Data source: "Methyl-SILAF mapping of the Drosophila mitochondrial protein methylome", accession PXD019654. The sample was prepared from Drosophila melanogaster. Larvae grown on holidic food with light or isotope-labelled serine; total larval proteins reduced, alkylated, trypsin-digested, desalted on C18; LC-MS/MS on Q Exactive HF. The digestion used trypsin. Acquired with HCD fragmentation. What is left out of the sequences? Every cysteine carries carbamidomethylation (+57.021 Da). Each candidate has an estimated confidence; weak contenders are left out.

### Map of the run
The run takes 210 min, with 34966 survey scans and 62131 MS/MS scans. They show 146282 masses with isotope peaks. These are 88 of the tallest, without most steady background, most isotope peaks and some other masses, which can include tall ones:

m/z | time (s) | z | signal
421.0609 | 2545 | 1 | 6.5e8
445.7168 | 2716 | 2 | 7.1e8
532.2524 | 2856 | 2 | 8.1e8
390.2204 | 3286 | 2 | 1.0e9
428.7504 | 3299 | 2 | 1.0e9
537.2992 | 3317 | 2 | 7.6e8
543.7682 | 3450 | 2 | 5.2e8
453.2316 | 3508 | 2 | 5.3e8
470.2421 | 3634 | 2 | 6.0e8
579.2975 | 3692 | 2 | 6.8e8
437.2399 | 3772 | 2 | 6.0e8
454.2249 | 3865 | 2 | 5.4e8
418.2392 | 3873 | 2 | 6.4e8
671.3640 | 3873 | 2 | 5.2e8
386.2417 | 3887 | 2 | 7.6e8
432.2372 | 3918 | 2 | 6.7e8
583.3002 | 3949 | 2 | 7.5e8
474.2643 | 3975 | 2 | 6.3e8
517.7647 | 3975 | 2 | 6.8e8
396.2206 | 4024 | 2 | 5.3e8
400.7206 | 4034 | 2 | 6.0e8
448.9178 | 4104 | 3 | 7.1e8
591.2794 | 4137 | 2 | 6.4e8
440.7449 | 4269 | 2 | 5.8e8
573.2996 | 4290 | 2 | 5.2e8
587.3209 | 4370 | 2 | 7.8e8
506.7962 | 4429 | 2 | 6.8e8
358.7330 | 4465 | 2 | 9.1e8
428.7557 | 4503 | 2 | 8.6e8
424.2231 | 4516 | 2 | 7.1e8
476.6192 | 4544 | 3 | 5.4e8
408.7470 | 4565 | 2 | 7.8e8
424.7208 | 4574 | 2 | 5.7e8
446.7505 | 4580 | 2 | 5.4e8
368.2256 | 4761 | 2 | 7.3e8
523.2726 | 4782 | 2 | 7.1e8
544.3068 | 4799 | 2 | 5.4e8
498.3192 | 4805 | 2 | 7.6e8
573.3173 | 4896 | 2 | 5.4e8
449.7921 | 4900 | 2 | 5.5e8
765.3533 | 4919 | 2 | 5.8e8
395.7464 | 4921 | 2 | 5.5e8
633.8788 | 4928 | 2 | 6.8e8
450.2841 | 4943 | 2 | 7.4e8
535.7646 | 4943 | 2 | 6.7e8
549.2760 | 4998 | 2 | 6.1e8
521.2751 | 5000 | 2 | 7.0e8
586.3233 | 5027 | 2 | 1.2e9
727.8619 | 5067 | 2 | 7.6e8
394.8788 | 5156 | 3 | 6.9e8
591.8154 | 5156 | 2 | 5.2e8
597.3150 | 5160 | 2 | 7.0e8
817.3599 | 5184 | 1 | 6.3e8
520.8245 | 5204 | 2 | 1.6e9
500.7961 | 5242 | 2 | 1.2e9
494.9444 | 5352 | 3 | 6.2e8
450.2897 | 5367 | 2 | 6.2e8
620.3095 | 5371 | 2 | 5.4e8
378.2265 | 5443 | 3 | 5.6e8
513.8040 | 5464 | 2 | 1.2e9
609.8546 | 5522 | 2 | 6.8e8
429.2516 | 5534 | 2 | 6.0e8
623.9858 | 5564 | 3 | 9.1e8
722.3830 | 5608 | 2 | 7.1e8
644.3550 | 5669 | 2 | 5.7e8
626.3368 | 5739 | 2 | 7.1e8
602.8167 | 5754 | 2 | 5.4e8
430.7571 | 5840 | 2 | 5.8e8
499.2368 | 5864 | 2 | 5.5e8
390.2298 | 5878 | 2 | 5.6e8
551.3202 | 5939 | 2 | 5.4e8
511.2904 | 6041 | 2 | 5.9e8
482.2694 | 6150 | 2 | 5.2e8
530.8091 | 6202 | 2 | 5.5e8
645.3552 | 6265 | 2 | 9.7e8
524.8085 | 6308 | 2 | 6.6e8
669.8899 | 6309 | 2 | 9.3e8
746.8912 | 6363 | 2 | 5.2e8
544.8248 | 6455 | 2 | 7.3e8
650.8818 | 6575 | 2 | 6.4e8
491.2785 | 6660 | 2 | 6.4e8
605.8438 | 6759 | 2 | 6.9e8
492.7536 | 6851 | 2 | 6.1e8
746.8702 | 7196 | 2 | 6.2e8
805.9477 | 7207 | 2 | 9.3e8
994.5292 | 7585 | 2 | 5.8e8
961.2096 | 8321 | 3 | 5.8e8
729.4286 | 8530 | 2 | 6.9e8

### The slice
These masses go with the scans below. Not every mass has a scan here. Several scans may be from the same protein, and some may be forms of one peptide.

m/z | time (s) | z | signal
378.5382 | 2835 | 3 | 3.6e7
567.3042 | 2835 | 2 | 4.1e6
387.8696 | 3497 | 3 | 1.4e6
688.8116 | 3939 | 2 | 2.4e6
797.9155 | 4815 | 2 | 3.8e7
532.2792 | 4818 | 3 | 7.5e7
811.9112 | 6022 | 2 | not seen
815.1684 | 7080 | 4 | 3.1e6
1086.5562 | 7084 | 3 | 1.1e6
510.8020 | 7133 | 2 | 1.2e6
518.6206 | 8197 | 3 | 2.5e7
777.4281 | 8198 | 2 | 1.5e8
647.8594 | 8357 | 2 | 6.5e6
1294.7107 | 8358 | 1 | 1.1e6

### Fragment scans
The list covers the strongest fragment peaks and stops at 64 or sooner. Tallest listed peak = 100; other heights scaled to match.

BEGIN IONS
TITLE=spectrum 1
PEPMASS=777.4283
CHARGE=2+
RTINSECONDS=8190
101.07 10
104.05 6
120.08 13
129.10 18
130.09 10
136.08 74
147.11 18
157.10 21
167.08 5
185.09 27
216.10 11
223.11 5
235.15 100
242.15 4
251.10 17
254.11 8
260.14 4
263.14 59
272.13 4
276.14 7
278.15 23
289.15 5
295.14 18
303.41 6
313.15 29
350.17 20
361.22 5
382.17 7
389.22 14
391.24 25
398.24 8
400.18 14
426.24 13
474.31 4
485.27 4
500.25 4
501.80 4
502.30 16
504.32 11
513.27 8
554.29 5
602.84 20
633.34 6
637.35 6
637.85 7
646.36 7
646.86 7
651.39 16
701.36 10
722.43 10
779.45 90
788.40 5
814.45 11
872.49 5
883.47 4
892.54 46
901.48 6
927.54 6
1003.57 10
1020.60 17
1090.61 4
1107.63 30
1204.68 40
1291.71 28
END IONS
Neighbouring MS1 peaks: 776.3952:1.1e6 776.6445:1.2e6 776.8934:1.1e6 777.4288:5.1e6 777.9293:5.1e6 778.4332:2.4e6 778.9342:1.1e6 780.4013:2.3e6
What each peak is:
immonium Q	101.07
immonium M	104.05
immonium F	120.08
y1-H2O	129.10
y1-NH3	130.09
immonium Y	136.08
y1	147.11
internal-SP-CO	157.10
internal-SP-H2O	167.08
internal-SP	185.09
internal-SQ	216.10
internal-YS-CO	223.11
a2	235.15
internal-QI	242.15
internal-YS	251.10
internal-SPS-H2O	254.11
y2-H2O	260.14
b2	263.14
internal-SPS	272.13
internal-GAF	276.14
y2	278.15
internal-PSQ-H2O	295.14
internal-PSQ	313.15
b3	350.17
internal-IGAF	389.22
y3	391.24
internal-SPSQ	400.18
internal-PSQI	426.24
y4	504.32
internal-PSQIGA	554.29
y11++	602.84
y12-H2O++	637.35
y12-H2O++ 13C	637.85
y12++	646.36
y12++ 13C	646.86
y5	651.39
y6	722.43
y7	779.45
y8	892.54
y9-NH3	1003.57
y9	1020.60
y10	1107.63
y11	1204.68
y12	1291.71
Suggested sequence: VYSPSQIGAFILMK
ID confidence: 0.99

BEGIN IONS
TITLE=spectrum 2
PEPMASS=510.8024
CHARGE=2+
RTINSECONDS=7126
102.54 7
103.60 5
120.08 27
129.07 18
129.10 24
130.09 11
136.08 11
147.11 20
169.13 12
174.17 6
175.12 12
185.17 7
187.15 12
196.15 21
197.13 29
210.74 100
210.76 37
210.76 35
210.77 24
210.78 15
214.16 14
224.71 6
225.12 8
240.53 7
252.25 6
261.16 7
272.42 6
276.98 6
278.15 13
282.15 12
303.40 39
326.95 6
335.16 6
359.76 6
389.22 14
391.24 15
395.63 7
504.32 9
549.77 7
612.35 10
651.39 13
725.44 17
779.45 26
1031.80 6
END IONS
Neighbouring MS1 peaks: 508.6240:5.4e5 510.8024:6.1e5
Compared with scan 1, this peptide measures about 533.25 Da lighter. Recurring here: that scan's y1, y2, y3, y4, y5 and y7.
What each peak is:
immonium F	120.08
y1-H2O	129.10
y1-NH3	130.09
y1	147.11
a2	214.16
b2-NH3	225.12
y2	278.15
b3-NH3	282.15
internal-IGAF	389.22
y3	391.24
y4	504.32
b6-H2O	612.35
y5	651.39
b7-H2O	725.44
y7	779.45
Suggested sequence: QIGAFILMK
ID confidence: 0.99

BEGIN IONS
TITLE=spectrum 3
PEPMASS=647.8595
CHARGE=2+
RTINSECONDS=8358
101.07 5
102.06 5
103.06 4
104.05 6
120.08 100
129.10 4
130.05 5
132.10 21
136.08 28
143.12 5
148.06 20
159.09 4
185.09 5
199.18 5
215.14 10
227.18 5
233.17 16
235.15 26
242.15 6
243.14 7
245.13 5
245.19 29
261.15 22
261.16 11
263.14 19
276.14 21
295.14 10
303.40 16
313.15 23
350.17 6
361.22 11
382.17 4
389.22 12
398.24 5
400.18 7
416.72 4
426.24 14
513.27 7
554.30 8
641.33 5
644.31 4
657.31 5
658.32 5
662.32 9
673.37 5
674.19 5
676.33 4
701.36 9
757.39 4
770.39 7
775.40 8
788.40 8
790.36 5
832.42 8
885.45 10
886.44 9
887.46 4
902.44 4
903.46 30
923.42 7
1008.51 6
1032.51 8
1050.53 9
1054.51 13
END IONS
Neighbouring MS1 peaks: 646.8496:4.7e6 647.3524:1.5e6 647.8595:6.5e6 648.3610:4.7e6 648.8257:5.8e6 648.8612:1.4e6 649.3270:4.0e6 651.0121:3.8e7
Relative to scan 1, the neutral mass is about 259.14 Da lighter. Shared peaks include scan 1's b2 and b3. Moved by the same mass: that scan's y3 to 132.10 (y1 here), y4 to 245.19 (y2 here).
What each peak is:
immonium Q	101.07
immonium F	120.08
y1	132.10
immonium Y	136.08
internal-SP	185.09
y2-H2O	227.18
internal-FI-CO	233.17
a2	235.15
internal-QI	242.15
y2	245.19
internal-FI	261.16
b2	263.14
internal-GAF	276.14
internal-PSQ-H2O	295.14
internal-PSQ	313.15
b3	350.17
internal-IGAF	389.22
internal-SPSQ	400.18
internal-PSQI	426.24
internal-PSQIGA	554.30
b6-H2O	644.31
b6	662.32
b7-H2O	757.39
b7	775.40
b8	832.42
b9-H2O	885.45
b9-NH3	886.44
b9	903.46
b10-H2O	1032.51
b10	1050.53
Suggested sequence: VYSPSQIGAFIL
ID confidence: 0.99

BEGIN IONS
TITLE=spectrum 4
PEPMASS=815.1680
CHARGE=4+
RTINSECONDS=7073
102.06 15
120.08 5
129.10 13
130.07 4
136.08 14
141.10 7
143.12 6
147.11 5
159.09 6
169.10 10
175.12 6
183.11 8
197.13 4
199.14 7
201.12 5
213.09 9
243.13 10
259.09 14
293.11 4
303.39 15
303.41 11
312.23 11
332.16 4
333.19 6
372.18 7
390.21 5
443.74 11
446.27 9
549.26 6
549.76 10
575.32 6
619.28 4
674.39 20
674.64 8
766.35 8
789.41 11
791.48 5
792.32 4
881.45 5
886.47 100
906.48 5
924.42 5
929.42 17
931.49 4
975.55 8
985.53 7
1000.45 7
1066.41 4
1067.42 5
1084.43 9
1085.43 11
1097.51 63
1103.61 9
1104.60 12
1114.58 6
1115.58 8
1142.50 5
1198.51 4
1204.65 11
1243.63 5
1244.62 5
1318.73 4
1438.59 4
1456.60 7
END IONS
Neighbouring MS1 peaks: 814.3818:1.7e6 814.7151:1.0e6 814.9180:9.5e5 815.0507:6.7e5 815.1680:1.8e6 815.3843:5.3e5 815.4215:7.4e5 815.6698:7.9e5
What each peak is:
immonium E	102.06
immonium F	120.08
immonium Y	136.08
y1	175.12
internal-PAY	332.16
b7-H2O++	372.18
y3	390.21
y9++	549.26
y9++ 13C	549.76
y5	619.28
y6	766.35
b16++	881.45
b8	924.42
y7	929.42
y8	1000.45
y9	1097.51
Suggested sequence: MKETAEAYLNTPVKNAVVTVPAYFNDSQR via the M+1 peak
ID confidence: 0.90

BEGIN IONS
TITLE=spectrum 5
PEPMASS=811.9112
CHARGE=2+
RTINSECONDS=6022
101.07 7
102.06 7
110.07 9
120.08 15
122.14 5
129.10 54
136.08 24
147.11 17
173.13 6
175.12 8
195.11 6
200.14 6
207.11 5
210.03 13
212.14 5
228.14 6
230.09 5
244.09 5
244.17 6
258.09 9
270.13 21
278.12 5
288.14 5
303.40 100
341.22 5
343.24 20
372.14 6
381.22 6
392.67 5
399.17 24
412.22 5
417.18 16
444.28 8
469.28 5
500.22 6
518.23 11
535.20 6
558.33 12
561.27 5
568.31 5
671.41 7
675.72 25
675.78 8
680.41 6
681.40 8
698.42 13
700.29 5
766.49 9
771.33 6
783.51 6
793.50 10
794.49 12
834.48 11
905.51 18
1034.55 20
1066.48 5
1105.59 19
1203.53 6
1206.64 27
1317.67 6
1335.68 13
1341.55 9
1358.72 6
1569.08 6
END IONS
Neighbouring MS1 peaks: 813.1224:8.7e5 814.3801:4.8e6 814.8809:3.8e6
What each peak is:
immonium E	102.06
y1-H2O	129.10
immonium Y	136.08
y1	147.11
b2-H2O	270.13
b2	288.14
y3	343.24
b3-H2O	399.17
internal-NTPV	412.22
b3	417.18
y4	444.28
b4-H2O	500.22
b4	518.23
y5	558.33
y6	671.41
b6-H2O	700.29
b7-H2O	771.33
y7	834.48
y8	905.51
y9	1034.55
y10	1105.59
y11	1206.64
y12-H2O	1317.67
y12	1335.68
Suggested sequence: [Formyl]-MKETAEAYLNTPVK
ID confidence: 0.85
Close rivals: MK[Formyl]ETAEAYLNTPVK (confidence 0.05)
The doubt is over which residue is modified.

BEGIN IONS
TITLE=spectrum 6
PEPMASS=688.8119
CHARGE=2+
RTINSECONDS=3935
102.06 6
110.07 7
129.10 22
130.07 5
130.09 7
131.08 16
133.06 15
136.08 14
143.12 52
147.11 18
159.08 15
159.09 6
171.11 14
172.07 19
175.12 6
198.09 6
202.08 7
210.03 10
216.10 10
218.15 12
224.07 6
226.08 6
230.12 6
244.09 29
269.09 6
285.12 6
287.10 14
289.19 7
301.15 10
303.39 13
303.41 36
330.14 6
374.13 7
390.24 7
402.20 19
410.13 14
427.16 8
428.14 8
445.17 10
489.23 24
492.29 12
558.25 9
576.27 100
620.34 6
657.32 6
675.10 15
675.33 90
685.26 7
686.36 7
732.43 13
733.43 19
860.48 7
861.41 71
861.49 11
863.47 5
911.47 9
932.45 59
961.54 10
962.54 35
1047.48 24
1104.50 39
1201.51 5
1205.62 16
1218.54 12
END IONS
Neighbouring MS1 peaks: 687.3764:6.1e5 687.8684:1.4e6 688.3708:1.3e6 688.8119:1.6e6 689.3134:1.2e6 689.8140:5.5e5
What each peak is:
y1-H2O	129.10
y1-NH3	130.09
a2	131.08
y1	147.11
b2	159.08
immonium W	159.09
internal-NG	172.07
internal-SN	202.08
internal-GDA	244.09
internal-NGD	287.10
y3	301.15
b4	330.14
internal-SNGD	374.13
y4	402.20
b5-H2O	427.16
b5-NH3	428.14
b5	445.17
y5	489.23
y6-H2O	558.25
y6	576.27
y7-H2O	657.32
y7	675.33
b7-NH3	685.26
y8	861.41
y9	932.45
y10	1047.48
y11	1104.50
y12-NH3	1201.51
y12	1218.54
Suggested sequence: ASNGDAWVSSTD[Dehydrated]GK
ID confidence: 0.80
Close rivals: ASNGDAWVSST[Dehydrated]DGK (confidence 0.05); something else (confidence 0.15)
The doubt is over which residue is modified.

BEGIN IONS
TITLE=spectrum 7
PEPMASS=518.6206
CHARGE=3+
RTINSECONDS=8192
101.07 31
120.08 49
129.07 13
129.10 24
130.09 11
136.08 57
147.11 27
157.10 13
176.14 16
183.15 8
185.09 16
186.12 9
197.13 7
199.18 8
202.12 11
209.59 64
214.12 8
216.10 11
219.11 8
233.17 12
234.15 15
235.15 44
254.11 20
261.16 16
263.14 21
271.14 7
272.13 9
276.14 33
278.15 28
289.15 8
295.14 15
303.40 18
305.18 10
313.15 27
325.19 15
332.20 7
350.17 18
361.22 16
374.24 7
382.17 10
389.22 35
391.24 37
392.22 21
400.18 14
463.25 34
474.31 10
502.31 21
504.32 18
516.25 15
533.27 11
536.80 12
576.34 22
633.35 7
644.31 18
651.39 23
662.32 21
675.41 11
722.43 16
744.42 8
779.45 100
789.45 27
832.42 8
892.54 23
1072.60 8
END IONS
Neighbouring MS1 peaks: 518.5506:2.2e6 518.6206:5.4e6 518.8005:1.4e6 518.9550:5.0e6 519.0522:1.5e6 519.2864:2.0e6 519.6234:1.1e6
Same neutral mass as scan 1, at another charge and at about the same time. Recurring here: that scan's y1, y2, y3, y4, y5, y6, y7 and y8.
What each peak is:
immonium Q	101.07
immonium F	120.08
internal-GA	129.07
y1-H2O	129.10
y1-NH3	130.09
immonium Y	136.08
y1	147.11
internal-SP-CO	157.10
internal-SP	185.09
internal-SQ	216.10
internal-AF	219.11
internal-FI-CO	233.17
a2	235.15
internal-SPS-H2O	254.11
internal-FI	261.16
b2	263.14
internal-SPS	272.13
internal-GAF	276.14
y2	278.15
internal-PSQ-H2O	295.14
internal-PSQ	313.15
internal-AFI	332.20
b3	350.17
internal-FIL	374.24
internal-IGAF	389.22
y3	391.24
internal-SPSQ	400.18
y4	504.32
b5-H2O	516.25
b6-H2O	644.31
y5	651.39
b6	662.32
y6	722.43
y7	779.45
b8	832.42
y8	892.54
Suggested sequence: VYSPSQIGAFILMK
ID confidence: 0.99

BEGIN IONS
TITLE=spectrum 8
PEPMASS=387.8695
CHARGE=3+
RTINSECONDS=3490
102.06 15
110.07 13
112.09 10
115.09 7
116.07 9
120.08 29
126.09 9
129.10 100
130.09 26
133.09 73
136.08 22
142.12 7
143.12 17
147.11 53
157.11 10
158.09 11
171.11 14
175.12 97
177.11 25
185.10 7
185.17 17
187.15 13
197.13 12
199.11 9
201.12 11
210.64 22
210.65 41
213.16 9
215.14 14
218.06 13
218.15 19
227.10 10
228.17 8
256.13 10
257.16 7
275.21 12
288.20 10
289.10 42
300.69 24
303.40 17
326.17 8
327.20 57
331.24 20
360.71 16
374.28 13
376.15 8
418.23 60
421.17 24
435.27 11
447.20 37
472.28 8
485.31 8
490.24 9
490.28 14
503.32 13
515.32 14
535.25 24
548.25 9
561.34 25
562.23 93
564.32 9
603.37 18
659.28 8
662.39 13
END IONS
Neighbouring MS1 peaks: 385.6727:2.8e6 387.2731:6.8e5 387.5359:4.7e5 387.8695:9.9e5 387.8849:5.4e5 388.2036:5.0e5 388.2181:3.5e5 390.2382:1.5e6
What each peak is:
immonium E	102.06
immonium R-NH3	112.09
immonium F	120.08
y1-H2O	129.10
y1-NH3	130.09
y1	147.11
a1	157.11
b1	185.10
y2	275.21
y5++	300.69
internal-PEV	326.17
y3	374.28
b3	447.20
y4-H2O	485.31
y4	503.32
b4	562.23
b5	659.28
Suggested sequence: [Formyl]-RFDDPEVKK
ID confidence: 0.85
Close rivals: something else (confidence 0.15)

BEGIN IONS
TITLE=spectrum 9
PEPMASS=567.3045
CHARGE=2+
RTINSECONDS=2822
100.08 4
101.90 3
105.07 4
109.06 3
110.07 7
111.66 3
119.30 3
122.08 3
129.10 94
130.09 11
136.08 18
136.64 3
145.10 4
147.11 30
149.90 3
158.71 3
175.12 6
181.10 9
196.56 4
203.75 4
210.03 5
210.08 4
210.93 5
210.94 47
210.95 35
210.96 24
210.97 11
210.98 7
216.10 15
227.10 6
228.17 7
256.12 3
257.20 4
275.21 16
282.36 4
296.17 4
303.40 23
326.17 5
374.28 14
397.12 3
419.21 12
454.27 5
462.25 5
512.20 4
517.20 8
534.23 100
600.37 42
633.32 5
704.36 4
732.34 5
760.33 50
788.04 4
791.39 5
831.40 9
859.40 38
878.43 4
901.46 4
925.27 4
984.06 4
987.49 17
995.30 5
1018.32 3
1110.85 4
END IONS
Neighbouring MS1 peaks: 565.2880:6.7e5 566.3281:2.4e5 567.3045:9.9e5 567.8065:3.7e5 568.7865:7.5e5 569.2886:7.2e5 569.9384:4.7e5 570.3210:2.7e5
Against scan 8, this peptide measures about 27.99 Da lighter. Recurring here: that scan's y1, y2 and y3. Moved by the same mass: that scan's b3 to 419.21, b4 to 534.23.
What each peak is:
y1-H2O	129.10
y1-NH3	130.09
y1	147.11
internal-PE	227.10
internal-VK	228.17
y2-H2O	257.20
y2	275.21
internal-PEV	326.17
y3	374.28
b3	419.21
internal-PEVK	454.27
b4-NH3	517.20
b4	534.23
y5	600.37
b6	760.33
a7	831.40
b7	859.40
b8	987.49
Suggested sequence: RFDDPEVKK
ID confidence: 0.99

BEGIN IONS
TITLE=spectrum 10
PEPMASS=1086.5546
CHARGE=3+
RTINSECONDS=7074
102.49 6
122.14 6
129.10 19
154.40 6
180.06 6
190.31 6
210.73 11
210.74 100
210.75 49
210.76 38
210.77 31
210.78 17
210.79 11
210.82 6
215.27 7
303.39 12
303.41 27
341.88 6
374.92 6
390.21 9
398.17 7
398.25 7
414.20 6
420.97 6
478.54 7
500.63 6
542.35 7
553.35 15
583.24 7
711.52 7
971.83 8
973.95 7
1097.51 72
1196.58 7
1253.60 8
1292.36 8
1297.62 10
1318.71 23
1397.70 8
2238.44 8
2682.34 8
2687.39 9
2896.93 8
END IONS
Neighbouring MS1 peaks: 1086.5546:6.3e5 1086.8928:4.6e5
What each peak is:
y3	390.21
y9	1097.51
y10	1196.58
y11	1297.62
Suggested sequence: MKETAEAYLNTPVKNAVVTVPAYFNDSQR via the M+1 peak
ID confidence: 0.55
Close rivals: something else (confidence 0.45)

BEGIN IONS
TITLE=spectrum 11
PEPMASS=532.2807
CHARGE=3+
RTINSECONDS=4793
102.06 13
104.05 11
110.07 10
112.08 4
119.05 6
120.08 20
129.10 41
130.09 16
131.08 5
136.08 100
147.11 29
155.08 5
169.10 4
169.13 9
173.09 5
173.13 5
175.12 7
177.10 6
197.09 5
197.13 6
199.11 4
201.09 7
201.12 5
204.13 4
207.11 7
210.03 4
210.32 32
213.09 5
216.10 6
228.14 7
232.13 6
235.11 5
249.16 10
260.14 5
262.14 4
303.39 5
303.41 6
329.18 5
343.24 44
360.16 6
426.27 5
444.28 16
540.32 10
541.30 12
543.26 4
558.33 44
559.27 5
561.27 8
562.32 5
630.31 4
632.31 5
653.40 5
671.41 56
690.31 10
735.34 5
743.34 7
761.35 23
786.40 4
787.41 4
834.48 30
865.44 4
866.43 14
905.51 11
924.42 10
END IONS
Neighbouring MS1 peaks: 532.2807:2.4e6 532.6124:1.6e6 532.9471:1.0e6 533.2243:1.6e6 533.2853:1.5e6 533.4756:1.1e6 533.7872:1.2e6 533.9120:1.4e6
Compared with scan 5, the neutral mass is about 27.99 Da lighter. Shared peaks include scan 5's y1, y3, y4, y5, y6, y7 and y8.
What each peak is:
immonium E	102.06
immonium M	104.05
y1-H2O	129.10
y1-NH3	130.09
immonium Y	136.08
y1	147.11
internal-TA-H2O	155.08
internal-PV-CO	169.13
internal-TA	173.09
internal-PV	197.13
internal-TP	199.11
internal-AE	201.09
internal-AY-CO	207.11
internal-NT	216.10
internal-LN	228.14
internal-AY	235.11
b2	260.14
internal-LNT	329.18
y3	343.24
y4-H2O	426.27
y4	444.28
y5-H2O	540.32
y5-NH3	541.30
b5-H2O	543.26
y5	558.33
b5	561.27
y6-H2O	653.40
y6	671.41
b6	690.31
b7-H2O	743.34
b7	761.35
y7	834.48
y8	905.51
b8	924.42
Suggested sequence: MKETAEAYLNTPVK
ID confidence: 0.99

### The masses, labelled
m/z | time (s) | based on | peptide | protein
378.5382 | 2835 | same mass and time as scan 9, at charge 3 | RFDDPEVKK | Hsc70-5
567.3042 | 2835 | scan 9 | RFDDPEVKK | Hsc70-5
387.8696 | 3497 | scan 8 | [Formyl]-RFDDPEVKK | Hsc70-5
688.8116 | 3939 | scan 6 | ASNGDAWVSSTD[Dehydrated]GK (site uncertain) | Hsc70-5
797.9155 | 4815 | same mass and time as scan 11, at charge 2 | MKETAEAYLNTPVK | Hsc70-5
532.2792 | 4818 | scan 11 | MKETAEAYLNTPVK | Hsc70-5
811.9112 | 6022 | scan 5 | [Formyl]-MKETAEAYLNTPVK (site uncertain) | Hsc70-5
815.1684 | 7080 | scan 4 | MKETAEAYLNTPVKNAVVTVPAYFNDSQR via the M+1 peak | Hsc70-5
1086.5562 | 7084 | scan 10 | MKETAEAYLNTPVKNAVVTVPAYFNDSQR via the M+1 peak (uncertain) | Hsc70-5, if the peptide is right
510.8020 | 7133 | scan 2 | QIGAFILMK | Hsc70-5
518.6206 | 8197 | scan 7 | VYSPSQIGAFILMK | Hsc70-5
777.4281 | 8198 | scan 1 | VYSPSQIGAFILMK | Hsc70-5
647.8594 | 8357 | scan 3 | VYSPSQIGAFIL | Hsc70-5
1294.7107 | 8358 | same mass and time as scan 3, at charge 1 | VYSPSQIGAFIL | Hsc70-5

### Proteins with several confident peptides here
- Scans 1, 2, 3, 4, 5, 6, 7, 8, 9 and 11: 7 peptides of Heat shock 70 kDa protein cognate 5 (Hsc70-5, P29845). These scans cover residues 126-134 and 146-202 of its 686 residues. Scan 10 may belong here too.